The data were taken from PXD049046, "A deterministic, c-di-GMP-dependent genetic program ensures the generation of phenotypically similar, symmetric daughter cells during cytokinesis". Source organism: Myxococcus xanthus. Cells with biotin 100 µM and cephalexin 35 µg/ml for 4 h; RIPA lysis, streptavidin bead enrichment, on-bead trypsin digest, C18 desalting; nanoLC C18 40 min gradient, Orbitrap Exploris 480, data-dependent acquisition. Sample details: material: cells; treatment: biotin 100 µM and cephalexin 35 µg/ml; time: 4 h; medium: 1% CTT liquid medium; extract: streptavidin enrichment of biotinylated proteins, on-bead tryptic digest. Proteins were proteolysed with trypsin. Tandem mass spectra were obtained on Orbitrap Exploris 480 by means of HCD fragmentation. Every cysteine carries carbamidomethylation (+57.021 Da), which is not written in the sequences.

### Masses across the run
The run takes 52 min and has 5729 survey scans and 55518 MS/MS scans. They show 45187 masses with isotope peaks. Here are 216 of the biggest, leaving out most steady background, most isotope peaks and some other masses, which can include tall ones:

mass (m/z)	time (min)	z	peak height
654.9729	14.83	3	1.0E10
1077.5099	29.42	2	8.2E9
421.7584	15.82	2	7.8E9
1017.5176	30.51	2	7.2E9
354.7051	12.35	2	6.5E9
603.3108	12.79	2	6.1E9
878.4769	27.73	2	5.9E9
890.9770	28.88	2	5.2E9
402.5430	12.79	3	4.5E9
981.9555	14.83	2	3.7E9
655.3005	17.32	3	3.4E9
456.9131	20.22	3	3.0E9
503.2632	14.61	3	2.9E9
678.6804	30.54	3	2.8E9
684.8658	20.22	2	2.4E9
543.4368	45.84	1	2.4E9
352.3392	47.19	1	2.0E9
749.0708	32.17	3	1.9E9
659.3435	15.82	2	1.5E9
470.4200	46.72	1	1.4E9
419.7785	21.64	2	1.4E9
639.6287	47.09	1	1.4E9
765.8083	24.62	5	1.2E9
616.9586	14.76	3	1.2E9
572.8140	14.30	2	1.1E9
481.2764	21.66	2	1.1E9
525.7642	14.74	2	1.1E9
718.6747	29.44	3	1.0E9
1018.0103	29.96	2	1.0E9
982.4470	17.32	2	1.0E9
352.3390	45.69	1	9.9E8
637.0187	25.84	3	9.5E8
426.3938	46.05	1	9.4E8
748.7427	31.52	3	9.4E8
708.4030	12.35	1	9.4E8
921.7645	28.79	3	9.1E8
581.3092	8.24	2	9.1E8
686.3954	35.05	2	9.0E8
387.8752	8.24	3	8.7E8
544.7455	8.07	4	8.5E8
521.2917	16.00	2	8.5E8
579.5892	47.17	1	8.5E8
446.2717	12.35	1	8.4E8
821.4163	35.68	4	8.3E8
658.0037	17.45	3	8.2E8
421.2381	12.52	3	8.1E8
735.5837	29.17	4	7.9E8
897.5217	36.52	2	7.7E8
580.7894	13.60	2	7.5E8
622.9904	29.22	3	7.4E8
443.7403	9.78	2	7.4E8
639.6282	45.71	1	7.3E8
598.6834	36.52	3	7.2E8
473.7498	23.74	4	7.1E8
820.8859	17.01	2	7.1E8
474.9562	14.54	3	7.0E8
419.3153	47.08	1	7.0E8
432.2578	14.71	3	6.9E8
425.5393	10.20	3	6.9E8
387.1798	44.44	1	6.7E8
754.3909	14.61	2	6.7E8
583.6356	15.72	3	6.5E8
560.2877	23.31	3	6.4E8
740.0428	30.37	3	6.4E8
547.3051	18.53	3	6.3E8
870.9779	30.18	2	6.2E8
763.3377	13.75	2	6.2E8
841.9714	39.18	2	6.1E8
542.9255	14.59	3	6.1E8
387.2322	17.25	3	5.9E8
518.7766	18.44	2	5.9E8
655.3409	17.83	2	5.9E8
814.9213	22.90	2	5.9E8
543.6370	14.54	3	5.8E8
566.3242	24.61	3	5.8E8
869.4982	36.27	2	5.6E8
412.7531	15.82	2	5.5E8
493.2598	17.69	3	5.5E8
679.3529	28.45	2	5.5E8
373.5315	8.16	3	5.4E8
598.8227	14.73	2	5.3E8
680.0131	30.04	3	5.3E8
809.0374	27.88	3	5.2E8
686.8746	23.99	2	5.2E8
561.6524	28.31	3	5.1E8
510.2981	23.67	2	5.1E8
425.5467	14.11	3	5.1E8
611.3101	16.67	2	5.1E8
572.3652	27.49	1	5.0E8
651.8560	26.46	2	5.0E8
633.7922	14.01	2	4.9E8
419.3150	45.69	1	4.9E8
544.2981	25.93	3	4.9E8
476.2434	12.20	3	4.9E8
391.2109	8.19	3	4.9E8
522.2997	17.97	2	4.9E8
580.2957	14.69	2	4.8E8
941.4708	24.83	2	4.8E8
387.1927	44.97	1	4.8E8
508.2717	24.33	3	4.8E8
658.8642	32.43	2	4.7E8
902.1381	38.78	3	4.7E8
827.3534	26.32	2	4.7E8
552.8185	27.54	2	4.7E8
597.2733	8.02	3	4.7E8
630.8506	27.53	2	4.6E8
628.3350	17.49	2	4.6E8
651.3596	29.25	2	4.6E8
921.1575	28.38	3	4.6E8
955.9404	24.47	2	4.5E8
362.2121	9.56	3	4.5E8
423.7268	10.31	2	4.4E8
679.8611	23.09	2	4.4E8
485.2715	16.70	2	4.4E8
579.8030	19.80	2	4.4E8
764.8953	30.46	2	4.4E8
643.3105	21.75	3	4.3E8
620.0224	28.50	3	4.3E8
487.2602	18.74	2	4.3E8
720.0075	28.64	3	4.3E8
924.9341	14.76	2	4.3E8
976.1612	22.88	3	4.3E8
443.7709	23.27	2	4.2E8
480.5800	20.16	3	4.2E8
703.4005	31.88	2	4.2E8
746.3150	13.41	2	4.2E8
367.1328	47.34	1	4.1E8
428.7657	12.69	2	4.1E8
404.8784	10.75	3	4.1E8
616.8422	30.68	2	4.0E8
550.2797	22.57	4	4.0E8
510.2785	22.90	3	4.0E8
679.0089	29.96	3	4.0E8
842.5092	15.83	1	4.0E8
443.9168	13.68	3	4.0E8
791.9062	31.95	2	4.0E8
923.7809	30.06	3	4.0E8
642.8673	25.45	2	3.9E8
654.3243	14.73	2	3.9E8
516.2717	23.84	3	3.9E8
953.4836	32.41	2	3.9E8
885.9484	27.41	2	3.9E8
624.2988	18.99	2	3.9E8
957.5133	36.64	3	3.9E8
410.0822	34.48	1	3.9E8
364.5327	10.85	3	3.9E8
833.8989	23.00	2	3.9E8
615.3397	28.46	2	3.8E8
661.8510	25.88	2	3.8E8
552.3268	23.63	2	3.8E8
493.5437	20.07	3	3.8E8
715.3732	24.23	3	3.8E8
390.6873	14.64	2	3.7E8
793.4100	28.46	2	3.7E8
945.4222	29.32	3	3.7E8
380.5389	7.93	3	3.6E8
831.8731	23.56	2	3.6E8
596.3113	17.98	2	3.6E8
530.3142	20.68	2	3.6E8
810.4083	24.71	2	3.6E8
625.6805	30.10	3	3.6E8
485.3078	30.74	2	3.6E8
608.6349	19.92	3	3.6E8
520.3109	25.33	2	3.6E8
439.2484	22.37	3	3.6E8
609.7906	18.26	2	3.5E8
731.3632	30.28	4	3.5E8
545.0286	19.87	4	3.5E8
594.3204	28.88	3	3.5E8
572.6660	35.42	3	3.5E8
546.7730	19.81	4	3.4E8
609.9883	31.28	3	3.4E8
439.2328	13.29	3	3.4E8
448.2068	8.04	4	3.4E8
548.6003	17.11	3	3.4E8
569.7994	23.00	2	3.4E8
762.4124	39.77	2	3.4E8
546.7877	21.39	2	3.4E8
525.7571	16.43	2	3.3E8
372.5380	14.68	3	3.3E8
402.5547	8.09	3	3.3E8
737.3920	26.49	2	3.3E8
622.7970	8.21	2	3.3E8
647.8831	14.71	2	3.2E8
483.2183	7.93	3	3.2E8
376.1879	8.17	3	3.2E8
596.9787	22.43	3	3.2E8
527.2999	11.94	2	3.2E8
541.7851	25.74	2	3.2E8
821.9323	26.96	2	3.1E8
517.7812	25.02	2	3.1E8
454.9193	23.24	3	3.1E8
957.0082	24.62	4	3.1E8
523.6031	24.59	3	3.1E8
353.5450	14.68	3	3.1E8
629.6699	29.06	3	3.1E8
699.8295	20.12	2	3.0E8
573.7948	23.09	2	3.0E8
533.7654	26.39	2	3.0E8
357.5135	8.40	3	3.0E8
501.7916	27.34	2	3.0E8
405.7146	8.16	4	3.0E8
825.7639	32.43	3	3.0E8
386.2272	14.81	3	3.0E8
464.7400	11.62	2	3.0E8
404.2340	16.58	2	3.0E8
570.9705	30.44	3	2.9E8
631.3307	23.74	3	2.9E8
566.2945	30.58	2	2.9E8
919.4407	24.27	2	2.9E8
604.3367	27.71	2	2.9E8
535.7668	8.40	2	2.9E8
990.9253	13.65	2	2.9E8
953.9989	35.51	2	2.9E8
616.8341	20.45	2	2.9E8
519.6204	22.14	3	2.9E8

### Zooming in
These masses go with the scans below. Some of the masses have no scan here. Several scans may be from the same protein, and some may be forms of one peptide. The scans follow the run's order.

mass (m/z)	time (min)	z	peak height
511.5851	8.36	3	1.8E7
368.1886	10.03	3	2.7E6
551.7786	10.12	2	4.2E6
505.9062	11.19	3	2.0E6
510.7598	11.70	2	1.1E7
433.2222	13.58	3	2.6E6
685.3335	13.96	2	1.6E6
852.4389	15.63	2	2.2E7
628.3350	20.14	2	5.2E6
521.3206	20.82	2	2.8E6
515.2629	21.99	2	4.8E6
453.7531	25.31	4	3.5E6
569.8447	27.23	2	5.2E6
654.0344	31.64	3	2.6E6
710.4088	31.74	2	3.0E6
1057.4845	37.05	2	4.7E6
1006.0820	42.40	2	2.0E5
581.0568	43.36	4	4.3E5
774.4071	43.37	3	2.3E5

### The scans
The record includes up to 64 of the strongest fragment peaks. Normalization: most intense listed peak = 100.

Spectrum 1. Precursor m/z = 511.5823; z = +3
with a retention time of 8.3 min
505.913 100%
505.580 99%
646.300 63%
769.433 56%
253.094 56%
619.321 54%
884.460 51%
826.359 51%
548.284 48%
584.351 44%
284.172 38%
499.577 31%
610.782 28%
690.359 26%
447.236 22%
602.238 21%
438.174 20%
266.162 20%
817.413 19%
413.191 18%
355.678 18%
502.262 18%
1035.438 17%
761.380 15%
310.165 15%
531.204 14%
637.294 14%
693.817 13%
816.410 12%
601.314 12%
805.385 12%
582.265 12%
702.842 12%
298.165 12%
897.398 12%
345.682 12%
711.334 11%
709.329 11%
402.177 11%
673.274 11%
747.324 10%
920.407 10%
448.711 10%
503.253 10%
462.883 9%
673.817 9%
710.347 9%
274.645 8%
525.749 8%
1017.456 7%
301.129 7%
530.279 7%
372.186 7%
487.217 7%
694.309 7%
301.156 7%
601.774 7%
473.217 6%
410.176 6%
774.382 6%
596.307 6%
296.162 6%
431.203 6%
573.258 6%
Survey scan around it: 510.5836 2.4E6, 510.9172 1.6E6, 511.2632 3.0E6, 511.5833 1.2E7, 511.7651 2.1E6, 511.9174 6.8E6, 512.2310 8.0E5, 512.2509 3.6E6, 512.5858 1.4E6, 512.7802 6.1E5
Annotated peaks: 266.162 is y2-H2O, 274.645 is y4++, 284.172 is y2, 296.162 is b3-NH3, 298.165 is b6-H2O++, 301.129 is YH internal, 301.156 is y5-H2O++, 310.165 is y5++, 345.682 is y6++, 355.678 is b7-H2O++, 372.186 is AGKD internal, 402.177 is TYH internal, 413.191 is b8-H2O++, 431.203 is y12+++, 447.236 is y3, 448.711 is b9-H2O++, 473.217 is ATYH internal, 505.580 is prec-H2O+++, 505.913 is prec-NH3+++, 548.284 is y4, 582.265 is y10++, 596.307 is b6-NH3, 601.314 is y5-H2O, 601.774 is y11-H2O++, 610.782 is y11++, 619.321 is y5, 637.294 is y12-H2O++, 646.300 is y12++, 690.359 is y6, 693.817 is b13++, 702.842 is y13++, 710.347 is b7-H2O, 711.334 is b7-NH3, 805.385 is y7, 826.359 is b8-NH3, 897.398 is b9-NH3, 920.407 is y8, 1035.438 is y9
Matches:
* QLAGKDDDAATYHK (0.99)
Source protein: Acyl-CoA dehydrogenase (BHS09_23075, A0AAE6G273)
Likely also present: HDGQPLAQR/2 at m/z 511.26, with 253.094 is b2, 438.174 is b4, 584.351 is y5, 769.433 is y7, 884.460 is y8

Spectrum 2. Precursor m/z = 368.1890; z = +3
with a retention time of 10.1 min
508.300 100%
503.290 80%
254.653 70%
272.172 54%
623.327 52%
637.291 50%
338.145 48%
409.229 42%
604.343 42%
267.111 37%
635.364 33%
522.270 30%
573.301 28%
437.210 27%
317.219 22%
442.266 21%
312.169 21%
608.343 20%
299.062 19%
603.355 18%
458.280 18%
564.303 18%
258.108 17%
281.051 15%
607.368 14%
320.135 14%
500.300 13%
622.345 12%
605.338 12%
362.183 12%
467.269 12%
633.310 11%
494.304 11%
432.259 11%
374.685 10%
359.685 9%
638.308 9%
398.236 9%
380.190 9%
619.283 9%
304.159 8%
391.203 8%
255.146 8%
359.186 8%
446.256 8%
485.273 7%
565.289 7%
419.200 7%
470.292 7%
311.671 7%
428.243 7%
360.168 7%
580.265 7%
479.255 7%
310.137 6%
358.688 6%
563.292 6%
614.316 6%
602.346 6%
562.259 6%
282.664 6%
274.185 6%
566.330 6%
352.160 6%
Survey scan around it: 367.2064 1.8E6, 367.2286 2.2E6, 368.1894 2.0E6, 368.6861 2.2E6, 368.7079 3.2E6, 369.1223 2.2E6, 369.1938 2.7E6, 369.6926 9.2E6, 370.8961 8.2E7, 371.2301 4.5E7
Annotated peaks: 258.108 is GEA internal, 267.111 is b2, 317.219 is y3, 320.135 is b3-H2O, 338.145 is b3, 362.183 is prec-H2O+++, 419.200 is b4-H2O, 428.243 is y4-H2O, 437.210 is b4, 446.256 is y4, 485.273 is y5-H2O, 503.290 is y5
Matches:
* EHAVYGEAVK (0.99)
Source protein: Acyl-CoA dehydrogenase (BHS09_23075, A0AAE6G273)

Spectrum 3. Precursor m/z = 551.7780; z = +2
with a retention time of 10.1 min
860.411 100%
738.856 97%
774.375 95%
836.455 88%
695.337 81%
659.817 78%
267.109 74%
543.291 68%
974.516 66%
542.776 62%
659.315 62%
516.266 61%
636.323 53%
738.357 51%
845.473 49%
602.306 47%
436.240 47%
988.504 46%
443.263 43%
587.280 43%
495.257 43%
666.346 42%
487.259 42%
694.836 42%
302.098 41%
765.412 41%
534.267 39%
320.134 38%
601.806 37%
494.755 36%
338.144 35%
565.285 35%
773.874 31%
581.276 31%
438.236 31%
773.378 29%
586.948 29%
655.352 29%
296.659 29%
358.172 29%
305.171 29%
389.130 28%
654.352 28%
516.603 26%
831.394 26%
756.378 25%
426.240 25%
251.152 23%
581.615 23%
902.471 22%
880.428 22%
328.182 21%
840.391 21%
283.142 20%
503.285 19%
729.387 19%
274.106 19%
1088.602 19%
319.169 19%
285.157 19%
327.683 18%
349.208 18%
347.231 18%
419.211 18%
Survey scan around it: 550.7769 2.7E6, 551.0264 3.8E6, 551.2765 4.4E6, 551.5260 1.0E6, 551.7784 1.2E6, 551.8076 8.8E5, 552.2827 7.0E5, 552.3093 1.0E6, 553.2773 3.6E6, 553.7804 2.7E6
Same neutral mass as scan 2, in a different charge state and at about the same time. The peaks in common include that scan's b2, b3 and y5.
Annotated peaks: 267.109 is b2, 320.134 is b3-H2O, 338.144 is b3, 419.211 is b4-H2O, 487.259 is y9++, 503.285 is y5, 542.776 is prec-H2O++, 666.346 is y6, 765.412 is y7, 836.455 is y8
Matches:
* EHAVYGEAVK (0.99)
Source protein: Acyl-CoA dehydrogenase (BHS09_23075, A0AAE6G273)

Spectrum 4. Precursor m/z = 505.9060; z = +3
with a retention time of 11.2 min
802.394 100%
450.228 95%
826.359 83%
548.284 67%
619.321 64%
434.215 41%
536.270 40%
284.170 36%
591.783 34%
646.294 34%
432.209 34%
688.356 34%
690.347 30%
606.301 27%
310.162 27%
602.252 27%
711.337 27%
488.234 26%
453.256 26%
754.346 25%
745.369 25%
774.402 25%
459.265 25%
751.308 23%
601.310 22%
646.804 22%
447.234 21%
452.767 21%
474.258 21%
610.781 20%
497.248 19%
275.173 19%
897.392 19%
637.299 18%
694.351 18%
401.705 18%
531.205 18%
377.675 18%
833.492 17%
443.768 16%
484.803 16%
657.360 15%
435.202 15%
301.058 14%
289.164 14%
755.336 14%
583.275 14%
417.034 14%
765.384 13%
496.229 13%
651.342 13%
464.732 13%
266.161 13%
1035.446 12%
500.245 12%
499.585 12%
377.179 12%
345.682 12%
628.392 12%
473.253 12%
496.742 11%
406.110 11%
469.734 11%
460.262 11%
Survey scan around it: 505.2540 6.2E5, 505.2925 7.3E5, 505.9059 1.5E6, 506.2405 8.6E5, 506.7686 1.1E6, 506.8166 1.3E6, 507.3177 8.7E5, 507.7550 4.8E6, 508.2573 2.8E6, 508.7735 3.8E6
Relative to scan 1, the neutral mass is about 17.03 Da lighter. Recurring here: scan 1's y4, y5, y5++, y6, y6++, y9, y11++ and y12++.
Annotated peaks: 266.161 is y2-H2O, 284.170 is y2, 310.162 is y5++, 345.682 is y6++, 447.234 is y3, 548.284 is y4, 601.310 is y5-H2O, 610.781 is y11++, 619.321 is y5, 637.299 is y12-H2O++, 646.294 is y12++, 690.347 is y6, 711.337 is b7, 826.359 is b8, 897.392 is b9, 1035.446 is y9
Matches:
* (-17.03)-QLAGKDDDAATYHK (0.99)
Source protein: Acyl-CoA dehydrogenase (BHS09_23075, A0AAE6G273)

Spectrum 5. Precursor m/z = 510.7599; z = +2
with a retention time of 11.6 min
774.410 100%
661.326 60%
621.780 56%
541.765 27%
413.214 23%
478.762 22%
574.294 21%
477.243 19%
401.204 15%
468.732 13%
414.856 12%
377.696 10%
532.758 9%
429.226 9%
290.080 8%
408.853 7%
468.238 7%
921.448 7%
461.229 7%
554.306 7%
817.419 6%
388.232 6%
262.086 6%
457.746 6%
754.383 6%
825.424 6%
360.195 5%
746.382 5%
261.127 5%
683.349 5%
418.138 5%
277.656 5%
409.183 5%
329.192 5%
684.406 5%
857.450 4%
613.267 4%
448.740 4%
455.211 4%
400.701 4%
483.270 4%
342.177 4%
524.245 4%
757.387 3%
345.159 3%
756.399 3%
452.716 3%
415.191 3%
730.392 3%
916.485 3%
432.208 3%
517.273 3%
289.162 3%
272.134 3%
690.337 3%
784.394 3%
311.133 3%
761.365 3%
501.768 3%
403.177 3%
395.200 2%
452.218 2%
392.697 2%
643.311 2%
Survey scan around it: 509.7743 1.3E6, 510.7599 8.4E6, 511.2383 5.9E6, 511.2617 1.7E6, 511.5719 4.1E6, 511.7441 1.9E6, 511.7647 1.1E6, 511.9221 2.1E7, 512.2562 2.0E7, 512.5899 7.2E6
Annotated peaks: 272.134 is y2-NH3, 289.162 is y2, 388.232 is y3, 429.226 is y8-CH4SO++, 452.218 is y8-H2O++, 452.716 is y8-NH3++, 461.229 is y8++, 478.762 is prec-CH4SO++, 517.273 is y4, 574.294 is y5, 756.399 is y7-H2O, 757.387 is y7-NH3, 774.410 is y7, 857.450 is y8-CH4SO, 921.448 is y8
Matches:
* VM(+15.99)TVGEVNR (0.45)
* VTM(+15.99)VGEVNR (0.25)
* other (0.30)
Two adjacent residues could be the other way round.

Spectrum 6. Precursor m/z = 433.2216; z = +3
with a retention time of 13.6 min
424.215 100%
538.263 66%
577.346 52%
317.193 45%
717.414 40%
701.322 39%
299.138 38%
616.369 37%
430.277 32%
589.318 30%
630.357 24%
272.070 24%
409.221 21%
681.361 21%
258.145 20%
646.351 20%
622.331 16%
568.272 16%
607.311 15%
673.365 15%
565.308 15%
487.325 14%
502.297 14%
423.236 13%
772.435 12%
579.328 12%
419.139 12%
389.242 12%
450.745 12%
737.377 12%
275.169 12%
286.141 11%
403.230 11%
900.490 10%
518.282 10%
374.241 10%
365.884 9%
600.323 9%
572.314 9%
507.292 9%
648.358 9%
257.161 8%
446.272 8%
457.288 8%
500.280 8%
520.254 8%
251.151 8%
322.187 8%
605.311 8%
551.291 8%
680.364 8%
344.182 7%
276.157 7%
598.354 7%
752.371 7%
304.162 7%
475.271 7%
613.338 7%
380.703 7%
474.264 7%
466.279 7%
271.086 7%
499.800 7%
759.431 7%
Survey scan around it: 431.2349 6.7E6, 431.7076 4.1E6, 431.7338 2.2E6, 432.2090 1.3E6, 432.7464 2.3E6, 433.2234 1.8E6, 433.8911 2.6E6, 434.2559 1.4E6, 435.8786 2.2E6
Annotated peaks: none
Matches: not identified

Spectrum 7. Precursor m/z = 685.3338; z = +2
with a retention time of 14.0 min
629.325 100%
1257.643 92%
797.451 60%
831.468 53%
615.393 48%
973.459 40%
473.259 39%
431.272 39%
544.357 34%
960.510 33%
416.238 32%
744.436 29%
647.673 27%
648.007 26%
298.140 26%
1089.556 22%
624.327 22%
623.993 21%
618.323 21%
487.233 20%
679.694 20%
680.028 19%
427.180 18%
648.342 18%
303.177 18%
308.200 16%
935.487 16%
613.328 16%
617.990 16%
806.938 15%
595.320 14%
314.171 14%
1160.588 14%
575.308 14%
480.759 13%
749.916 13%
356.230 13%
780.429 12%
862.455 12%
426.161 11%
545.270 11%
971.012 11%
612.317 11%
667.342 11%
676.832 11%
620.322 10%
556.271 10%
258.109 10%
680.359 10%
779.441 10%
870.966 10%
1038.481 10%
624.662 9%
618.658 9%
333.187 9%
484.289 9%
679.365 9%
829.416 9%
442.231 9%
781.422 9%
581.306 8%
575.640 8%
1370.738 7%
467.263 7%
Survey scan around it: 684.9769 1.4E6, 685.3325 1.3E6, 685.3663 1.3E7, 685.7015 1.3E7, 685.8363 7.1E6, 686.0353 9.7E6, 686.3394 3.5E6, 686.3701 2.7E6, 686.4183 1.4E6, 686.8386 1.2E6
Annotated peaks: 298.140 is b3, 487.233 is y9++, 676.832 is prec-NH3++, 680.359 is b7, 973.459 is y9
Matches:
* EAPVPSVAGEEER (0.90)
Source protein: histidine kinase (MXAN_4244, Q1D4K4)
Likely also present: LAEQNKIPAEESEAIKQR/3 at m/z 685.37, with 303.177 is y2, 314.171 is b3, 431.272 is y3, 442.231 is b4, 544.357 is y4, 556.271 is b5, 615.393 is y5, 744.436 is y6, 797.451 is b7, 831.468 is y7, 960.510 is y8, 1089.556 is y9, 1160.588 is y10, 1257.643 is y11

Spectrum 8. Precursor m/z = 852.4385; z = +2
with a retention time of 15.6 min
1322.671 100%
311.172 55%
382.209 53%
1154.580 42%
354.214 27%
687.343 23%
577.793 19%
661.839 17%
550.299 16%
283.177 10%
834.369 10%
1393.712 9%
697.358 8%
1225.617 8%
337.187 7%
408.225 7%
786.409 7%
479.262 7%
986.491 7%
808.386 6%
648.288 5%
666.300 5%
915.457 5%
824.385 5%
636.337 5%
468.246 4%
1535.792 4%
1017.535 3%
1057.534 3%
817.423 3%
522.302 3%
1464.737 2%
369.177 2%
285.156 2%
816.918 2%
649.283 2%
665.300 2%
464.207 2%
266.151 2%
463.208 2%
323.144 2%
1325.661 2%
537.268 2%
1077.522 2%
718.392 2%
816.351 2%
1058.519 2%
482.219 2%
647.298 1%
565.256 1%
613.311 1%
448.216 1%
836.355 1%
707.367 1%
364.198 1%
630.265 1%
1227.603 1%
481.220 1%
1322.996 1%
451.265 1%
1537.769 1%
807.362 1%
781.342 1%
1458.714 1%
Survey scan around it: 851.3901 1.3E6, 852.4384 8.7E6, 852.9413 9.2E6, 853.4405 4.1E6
Annotated peaks: none
Matches: no reliable match

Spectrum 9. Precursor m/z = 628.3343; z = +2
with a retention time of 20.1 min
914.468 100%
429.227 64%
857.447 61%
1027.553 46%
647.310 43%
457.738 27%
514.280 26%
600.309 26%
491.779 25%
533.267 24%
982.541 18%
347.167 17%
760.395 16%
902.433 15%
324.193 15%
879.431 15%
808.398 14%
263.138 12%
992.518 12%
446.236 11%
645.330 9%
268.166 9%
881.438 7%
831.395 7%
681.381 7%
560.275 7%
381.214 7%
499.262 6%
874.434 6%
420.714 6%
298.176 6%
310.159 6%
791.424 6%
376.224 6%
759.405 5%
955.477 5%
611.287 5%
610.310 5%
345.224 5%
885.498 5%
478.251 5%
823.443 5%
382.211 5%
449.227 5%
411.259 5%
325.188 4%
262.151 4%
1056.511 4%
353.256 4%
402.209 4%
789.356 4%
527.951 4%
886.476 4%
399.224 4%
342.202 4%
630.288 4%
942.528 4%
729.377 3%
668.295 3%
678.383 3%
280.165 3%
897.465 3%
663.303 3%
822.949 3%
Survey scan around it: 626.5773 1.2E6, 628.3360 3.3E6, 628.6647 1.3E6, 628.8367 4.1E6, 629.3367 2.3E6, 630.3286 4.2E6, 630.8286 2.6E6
Annotated peaks: 268.166 is LGP internal, 324.193 is b3-H2O, 325.188 is PLN internal, 342.202 is b3, 347.167 is y3, 381.214 is b4-H2O, 382.211 is GPLN internal, 399.224 is b4, 420.714 is y8-NH3++, 429.227 is y8++, 446.236 is y4, 449.227 is y9-NH3++, 457.738 is y9++, 514.280 is y10++, 533.267 is y5, 630.288 is y6-NH3, 647.310 is y6, 760.395 is y7, 857.447 is y8, 914.468 is y9, 1027.553 is y10
Matches:
* EVLGPLNSVGDR (0.99)
Source protein: Acyl-CoA dehydrogenase (BHS09_23075, A0AAE6G273)

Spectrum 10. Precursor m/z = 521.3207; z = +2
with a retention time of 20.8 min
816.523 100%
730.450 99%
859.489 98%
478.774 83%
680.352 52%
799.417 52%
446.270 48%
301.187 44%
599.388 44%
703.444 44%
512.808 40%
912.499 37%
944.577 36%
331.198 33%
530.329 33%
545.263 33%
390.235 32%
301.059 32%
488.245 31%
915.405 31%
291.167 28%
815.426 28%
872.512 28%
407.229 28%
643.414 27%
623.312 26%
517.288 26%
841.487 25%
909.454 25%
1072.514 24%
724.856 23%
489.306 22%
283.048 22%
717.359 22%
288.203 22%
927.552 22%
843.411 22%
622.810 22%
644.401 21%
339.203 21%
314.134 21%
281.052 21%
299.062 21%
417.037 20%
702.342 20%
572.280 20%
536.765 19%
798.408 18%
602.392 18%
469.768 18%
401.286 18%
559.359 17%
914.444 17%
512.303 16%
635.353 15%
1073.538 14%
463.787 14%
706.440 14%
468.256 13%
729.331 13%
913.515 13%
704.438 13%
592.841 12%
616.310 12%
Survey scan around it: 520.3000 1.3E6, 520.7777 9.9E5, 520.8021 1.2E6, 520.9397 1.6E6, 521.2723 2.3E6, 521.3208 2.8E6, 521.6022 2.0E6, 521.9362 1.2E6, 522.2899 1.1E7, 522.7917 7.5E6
Annotated peaks: 291.167 is y3, 339.203 is b3, 390.235 is y4, 463.787 is y9-H2O++, 489.306 is y5, 512.808 is prec-NH3++, 602.392 is y6, 703.444 is y7, 816.523 is y8, 927.552 is y9-NH3, 944.577 is y9
Matches:
* PQLTLVVGSK (0.99)
Source protein: Glutathione S-transferase family protein (HNV28_31510, A0A7Y4MU38)
Likely also present: SPESLELIR/2 at m/z 522.29, with 288.203 is y2, 314.134 is b3, 401.286 is y3, 530.329 is y4, 643.414 is y5, 730.450 is y6, 859.489 is y7

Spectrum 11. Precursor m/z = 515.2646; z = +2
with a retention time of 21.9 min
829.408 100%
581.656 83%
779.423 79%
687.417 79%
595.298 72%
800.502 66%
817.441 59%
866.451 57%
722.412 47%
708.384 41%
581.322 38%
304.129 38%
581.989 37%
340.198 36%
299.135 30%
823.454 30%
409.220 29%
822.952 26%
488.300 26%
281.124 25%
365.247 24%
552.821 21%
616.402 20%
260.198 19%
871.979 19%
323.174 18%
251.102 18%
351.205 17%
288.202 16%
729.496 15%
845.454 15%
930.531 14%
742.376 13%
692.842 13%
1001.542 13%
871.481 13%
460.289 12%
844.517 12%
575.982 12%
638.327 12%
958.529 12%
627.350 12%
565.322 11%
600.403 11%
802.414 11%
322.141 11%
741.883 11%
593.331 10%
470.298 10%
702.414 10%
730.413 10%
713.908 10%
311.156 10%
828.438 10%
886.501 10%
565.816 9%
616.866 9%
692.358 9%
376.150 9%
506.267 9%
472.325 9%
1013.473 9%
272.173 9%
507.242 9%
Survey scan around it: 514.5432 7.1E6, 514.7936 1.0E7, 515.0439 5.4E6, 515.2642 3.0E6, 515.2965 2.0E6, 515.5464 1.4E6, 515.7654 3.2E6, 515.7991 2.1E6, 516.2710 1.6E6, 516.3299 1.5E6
Annotated peaks: 251.102 is b2, 304.129 is b3-H2O, 322.141 is b3, 409.220 is y3, 595.298 is y4, 708.384 is y5, 779.423 is y6, 866.451 is y7
Matches:
* YSALWYAR (0.90)
Source protein: Acyl-CoA dehydrogenase (BHS09_23075, A0AAE6G273)
Likely also present: VLDELTLAR/2 at m/z 515.30, with 460.289 is y4, 702.414 is y6, 817.441 is y7, 930.531 is y8

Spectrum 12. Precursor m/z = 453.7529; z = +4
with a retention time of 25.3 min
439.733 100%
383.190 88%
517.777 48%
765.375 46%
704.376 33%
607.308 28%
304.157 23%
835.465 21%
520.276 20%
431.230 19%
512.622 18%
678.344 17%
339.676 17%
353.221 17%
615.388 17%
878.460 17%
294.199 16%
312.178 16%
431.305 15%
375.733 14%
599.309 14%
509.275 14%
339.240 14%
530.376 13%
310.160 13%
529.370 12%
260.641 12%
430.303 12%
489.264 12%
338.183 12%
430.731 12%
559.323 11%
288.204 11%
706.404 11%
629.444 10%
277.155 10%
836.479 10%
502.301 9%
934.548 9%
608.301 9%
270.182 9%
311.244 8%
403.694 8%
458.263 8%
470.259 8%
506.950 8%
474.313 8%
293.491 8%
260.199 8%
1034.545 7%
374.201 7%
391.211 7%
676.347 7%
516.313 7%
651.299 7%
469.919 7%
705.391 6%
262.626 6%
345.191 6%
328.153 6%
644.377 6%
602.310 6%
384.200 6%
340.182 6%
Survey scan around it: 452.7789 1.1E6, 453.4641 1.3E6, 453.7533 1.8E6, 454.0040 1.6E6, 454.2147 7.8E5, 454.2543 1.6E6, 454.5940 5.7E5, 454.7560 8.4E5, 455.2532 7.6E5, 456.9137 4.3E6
Annotated peaks: 260.641 is y4++, 270.182 is GVL internal, 277.155 is b2, 293.491 is y8+++, 304.157 is y5++, 312.178 is y2, 339.240 is LKP internal, 339.676 is y6++, 383.190 is y7++, 430.731 is y8-H2O++, 431.230 is PLYG internal, 439.733 is y8++, 469.919 is y13+++, 489.264 is y9++, 502.301 is b4, 512.622 is y14+++, 517.777 is y10++, 520.276 is y4, 559.323 is b10-NH3++, 599.309 is y11++, 607.308 is y5, 615.388 is b5, 678.344 is y6, 704.376 is y13++, 765.375 is y7, 835.465 is b7, 878.460 is y8, 934.548 is b8, 1034.545 is y10
Matches:
* YLKPLYGVLSASHAHR (0.99)
Source protein: Aminopeptidase N (MXAN_5137, Q1D232)

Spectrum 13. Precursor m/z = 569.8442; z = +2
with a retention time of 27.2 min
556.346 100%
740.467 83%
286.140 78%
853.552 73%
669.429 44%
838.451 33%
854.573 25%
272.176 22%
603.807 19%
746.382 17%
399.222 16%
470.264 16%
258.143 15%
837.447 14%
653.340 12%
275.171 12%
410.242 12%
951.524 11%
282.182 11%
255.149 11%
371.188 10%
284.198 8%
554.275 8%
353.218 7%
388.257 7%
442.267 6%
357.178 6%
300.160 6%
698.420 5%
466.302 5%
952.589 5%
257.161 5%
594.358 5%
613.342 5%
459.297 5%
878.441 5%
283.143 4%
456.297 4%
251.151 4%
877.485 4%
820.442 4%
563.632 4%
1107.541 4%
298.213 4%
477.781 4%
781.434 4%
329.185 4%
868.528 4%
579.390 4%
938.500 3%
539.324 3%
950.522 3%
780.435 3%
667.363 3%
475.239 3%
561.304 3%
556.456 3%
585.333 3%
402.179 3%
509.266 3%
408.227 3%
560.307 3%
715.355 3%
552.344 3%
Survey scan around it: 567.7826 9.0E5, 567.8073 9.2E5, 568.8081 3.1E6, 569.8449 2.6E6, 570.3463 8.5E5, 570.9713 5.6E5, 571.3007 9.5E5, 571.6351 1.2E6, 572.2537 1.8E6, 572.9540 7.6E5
Annotated peaks: 257.161 is y2-H2O, 258.143 is a3, 275.171 is y2, 282.182 is ALP internal, 284.198 is AVL internal, 286.140 is b3, 298.213 is LAL internal, 353.218 is ALPA internal, 388.257 is y3, 399.222 is b4, 410.242 is PALQ internal, 442.267 is y4-NH3, 459.297 is y4, 470.264 is b5, 539.324 is y5-NH3, 556.346 is y5, 669.429 is y6, 740.467 is y7, 853.552 is y8
Matches:
* DAVLALPALQK (0.99)
Source protein: Glutathione S-transferase family protein (HNV28_31510, A0A7Y4MU38)

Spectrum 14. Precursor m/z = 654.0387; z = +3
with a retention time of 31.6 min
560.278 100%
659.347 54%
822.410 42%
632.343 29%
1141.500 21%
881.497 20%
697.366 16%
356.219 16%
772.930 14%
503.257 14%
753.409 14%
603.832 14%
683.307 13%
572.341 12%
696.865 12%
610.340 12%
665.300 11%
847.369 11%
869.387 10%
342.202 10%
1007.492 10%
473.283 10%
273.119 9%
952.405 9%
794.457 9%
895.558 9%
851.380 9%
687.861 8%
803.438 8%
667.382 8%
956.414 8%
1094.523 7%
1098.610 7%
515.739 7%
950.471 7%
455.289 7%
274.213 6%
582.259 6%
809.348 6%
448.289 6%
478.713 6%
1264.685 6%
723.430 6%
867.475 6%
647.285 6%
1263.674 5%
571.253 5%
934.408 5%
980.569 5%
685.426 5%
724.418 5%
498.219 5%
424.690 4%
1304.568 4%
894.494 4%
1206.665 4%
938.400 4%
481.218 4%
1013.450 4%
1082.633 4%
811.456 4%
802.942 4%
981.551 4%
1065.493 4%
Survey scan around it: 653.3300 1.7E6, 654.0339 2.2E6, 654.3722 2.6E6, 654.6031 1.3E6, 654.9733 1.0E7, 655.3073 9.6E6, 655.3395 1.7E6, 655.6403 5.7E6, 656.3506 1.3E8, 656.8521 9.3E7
Annotated peaks: 342.202 is LEV internal, 356.219 is b3, 455.289 is b4, 473.283 is y5, 603.832 is y12++, 610.340 is y6, 632.343 is y13++, 687.861 is y14-H2O++, 696.865 is y14++, 697.366 is y14++ iso1, 723.430 is y7, 753.409 is y15++, 772.930 is b15++, 794.457 is y8, 802.942 is y16++, 867.475 is y17++, 881.497 is y9, 980.569 is y10, 1206.665 is y12, 1263.674 is y13, 1264.685 is y13 iso1
Matches:
* ILEVLEGPEVSALHGALGR (0.90)
Source protein: Aminopeptidase N (MXAN_5137, Q1D232)
Likely also present: NAHSATTWSGQYVGGAEAR/3 at m/z 654.97, with 481.218 is b5, 503.257 is y5, 560.278 is y6, 659.347 is y7, 683.307 is b7, 822.410 is y8, 869.387 is b8, 950.471 is y9, 1007.492 is y10, 1013.450 is b10, 1094.523 is y11, 1141.500 is b11, 1304.568 is b12

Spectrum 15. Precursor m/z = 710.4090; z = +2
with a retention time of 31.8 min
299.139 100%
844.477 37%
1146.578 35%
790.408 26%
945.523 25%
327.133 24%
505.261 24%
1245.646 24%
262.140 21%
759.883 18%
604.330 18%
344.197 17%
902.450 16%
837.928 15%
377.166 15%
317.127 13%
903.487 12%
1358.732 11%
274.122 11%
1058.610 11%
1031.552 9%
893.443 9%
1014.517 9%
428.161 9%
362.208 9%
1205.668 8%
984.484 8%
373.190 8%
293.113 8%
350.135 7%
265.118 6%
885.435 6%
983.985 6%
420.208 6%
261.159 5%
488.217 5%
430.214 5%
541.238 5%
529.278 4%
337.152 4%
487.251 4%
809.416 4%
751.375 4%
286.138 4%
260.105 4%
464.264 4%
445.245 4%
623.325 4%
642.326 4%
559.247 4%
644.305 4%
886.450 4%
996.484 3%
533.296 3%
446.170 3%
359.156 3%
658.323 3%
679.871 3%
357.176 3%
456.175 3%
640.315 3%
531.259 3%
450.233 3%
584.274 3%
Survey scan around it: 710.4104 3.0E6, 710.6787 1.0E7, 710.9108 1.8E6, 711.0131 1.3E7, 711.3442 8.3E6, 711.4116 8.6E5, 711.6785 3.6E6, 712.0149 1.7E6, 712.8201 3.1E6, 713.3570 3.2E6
Annotated peaks: 262.140 is y2, 344.197 is b3-H2O, 362.208 is b3, 420.208 is y4, 464.264 is y9-H2O++, 533.296 is y5, 844.477 is y8, 945.523 is y9, 1058.610 is y10, 1205.668 is y11
Matches:
* LTFLTPTLITGDK (0.99)
Source protein: Aminopeptidase N (MXAN_5137, Q1D232)
Likely also present: YYEGVCLVDQLWVKDDK/3 at m/z 710.68, with 327.133 is b2, 377.166 is y3, 456.175 is b3, 505.261 is y4, 604.330 is y5, 790.408 is y6, 903.487 is y7, 1031.552 is y8, 1146.578 is y9, 1245.646 is y10, 1358.732 is y11

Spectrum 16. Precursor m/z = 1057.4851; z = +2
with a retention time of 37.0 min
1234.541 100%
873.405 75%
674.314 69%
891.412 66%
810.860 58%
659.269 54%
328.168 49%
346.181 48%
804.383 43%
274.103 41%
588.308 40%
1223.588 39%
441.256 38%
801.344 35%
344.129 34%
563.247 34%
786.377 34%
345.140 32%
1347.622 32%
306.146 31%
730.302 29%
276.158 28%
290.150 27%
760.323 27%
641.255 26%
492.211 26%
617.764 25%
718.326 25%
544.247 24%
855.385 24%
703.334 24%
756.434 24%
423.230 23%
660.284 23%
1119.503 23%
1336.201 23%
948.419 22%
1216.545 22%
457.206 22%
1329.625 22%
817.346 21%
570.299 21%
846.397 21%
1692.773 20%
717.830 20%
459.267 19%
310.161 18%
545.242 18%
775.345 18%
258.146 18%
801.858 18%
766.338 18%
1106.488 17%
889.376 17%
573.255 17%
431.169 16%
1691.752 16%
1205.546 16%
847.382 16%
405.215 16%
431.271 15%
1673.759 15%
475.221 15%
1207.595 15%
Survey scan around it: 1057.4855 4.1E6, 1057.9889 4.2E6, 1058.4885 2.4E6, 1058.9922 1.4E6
Annotated peaks: 258.146 is y3-H2O, 274.103 is SDA internal, 276.158 is y3, 290.150 is AAF internal, 306.146 is FAS internal, 328.168 is b3-H2O, 344.129 is PMD internal, 345.140 is SDAA internal, 346.181 is b3, 405.215 is y4-H2O, 423.230 is y4, 431.271 is a4, 441.256 is b4-H2O, 459.267 is b4, 544.247 is PMDIS internal, 570.299 is b5-H2O, 588.308 is b5, 659.269 is PMDISD internal, 703.334 is b6, 786.377 is b7-H2O, 804.383 is b7, 873.405 is b8-H2O, 891.412 is b8, 1119.503 is b10, 1205.546 is y12-H2O, 1216.545 is b11-H2O, 1234.541 is b11, 1329.625 is b12-H2O, 1347.622 is b12, 1673.759 is b16-H2O, 1691.752 is b16
Matches:
* MLTIEDTSPMDISDAAFASV (0.99)
Source protein: Acyl-CoA dehydrogenase (BHS09_23075, A0AAE6G273)

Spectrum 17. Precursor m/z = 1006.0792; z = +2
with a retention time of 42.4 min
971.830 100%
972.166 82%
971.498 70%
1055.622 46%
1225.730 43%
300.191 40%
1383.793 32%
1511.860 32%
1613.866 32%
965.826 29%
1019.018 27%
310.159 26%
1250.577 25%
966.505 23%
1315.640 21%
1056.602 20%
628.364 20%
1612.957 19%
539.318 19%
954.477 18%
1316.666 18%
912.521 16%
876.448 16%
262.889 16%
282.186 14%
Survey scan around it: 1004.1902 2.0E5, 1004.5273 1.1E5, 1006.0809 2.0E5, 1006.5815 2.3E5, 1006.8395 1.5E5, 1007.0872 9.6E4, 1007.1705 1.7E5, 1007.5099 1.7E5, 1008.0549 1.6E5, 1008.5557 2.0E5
Annotated peaks: 282.186 is b3-H2O, 300.191 is b3, 539.318 is b6-H2O, 628.364 is b7, 1055.622 is y11, 1225.730 is y13, 1383.793 is y15, 1511.860 is y17
Matches:
* TVVVTGASAGIGEALAVVLAGR (0.60)
* other (0.40)
Source protein: Short chain dehydrogenase (BHS09_04200, A0AAE6FVM2), if the peptide is right

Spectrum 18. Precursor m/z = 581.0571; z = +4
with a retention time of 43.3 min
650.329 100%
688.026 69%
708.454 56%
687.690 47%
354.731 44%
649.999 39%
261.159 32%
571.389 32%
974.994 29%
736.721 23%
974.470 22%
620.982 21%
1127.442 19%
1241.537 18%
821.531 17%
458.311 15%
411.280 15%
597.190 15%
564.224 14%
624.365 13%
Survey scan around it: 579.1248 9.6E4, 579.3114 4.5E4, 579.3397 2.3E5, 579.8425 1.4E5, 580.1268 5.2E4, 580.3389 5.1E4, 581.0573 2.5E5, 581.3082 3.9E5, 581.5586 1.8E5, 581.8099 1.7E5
Annotated peaks: 261.159 is b2, 354.731 is y6++, 458.311 is y4, 571.389 is y5, 620.982 is y17+++, 649.999 is y18+++, 687.690 is y19+++, 688.026 is y19+++ iso1, 708.454 is y6, 736.721 is y20+++, 821.531 is y7, 974.470 is y18++
Matches:
* IFISGGDHDMAENIIHLVLAR (0.90)
Source protein: Acyl-CoA dehydrogenase (BHS09_23075, A0AAE6G273)

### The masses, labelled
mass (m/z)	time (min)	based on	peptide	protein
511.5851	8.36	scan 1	QLAGKDDDAATYHK	Acyl-CoA dehydrogenase (A0AAE6G273)
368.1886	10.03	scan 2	EHAVYGEAVK	Acyl-CoA dehydrogenase (A0AAE6G273)
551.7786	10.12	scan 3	EHAVYGEAVK	Acyl-CoA dehydrogenase (A0AAE6G273)
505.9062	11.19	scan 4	(-17.03)-QLAGKDDDAATYHK	Acyl-CoA dehydrogenase (A0AAE6G273)
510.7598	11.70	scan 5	VM(+15.99)TVGEVNR (only a guess)	-
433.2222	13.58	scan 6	not assigned	-
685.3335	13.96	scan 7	EAPVPSVAGEEER	histidine kinase (Q1D4K4)
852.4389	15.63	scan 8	not assigned	-
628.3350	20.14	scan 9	EVLGPLNSVGDR	Acyl-CoA dehydrogenase (A0AAE6G273)
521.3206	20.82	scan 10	PQLTLVVGSK	Glutathione S-transferase family protein (A0A7Y4MU38)
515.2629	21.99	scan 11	YSALWYAR	Acyl-CoA dehydrogenase (A0AAE6G273)
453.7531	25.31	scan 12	YLKPLYGVLSASHAHR	Aminopeptidase N (Q1D232)
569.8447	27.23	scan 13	DAVLALPALQK	Glutathione S-transferase family protein (A0A7Y4MU38)
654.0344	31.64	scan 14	ILEVLEGPEVSALHGALGR	Aminopeptidase N (Q1D232)
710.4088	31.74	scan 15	LTFLTPTLITGDK	Aminopeptidase N (Q1D232)
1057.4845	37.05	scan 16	MLTIEDTSPMDISDAAFASV	Acyl-CoA dehydrogenase (A0AAE6G273)
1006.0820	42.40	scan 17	TVVVTGASAGIGEALAVVLAGR (uncertain)	Short chain dehydrogenase (A0AAE6FVM2), if the peptide is right
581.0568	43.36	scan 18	IFISGGDHDMAENIIHLVLAR	Acyl-CoA dehydrogenase (A0AAE6G273)
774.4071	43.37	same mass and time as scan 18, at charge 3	IFISGGDHDMAENIIHLVLAR	Acyl-CoA dehydrogenase (A0AAE6G273)

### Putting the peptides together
- Scans 1, 2, 3, 4, 9, 11, 16 and 18: 6 peptides of Acyl-CoA dehydrogenase (BHS09_23075, A0AAE6G273). These scans cover residues 55-66, 199-219, 383-396, 489-498, 576-583 and 595-614 of its 614 residues.
- Scans 10 and 13: 2 peptides of Glutathione S-transferase family protein (HNV28_31510, A0A7Y4MU38). These scans cover residues 2-11 and 190-200 of its 215 residues.
- Scans 12, 14 and 15: 3 peptides of Aminopeptidase N (MXAN_5137, Q1D232). These scans cover residues 265-277, 318-336 and 540-555 of its 584 residues.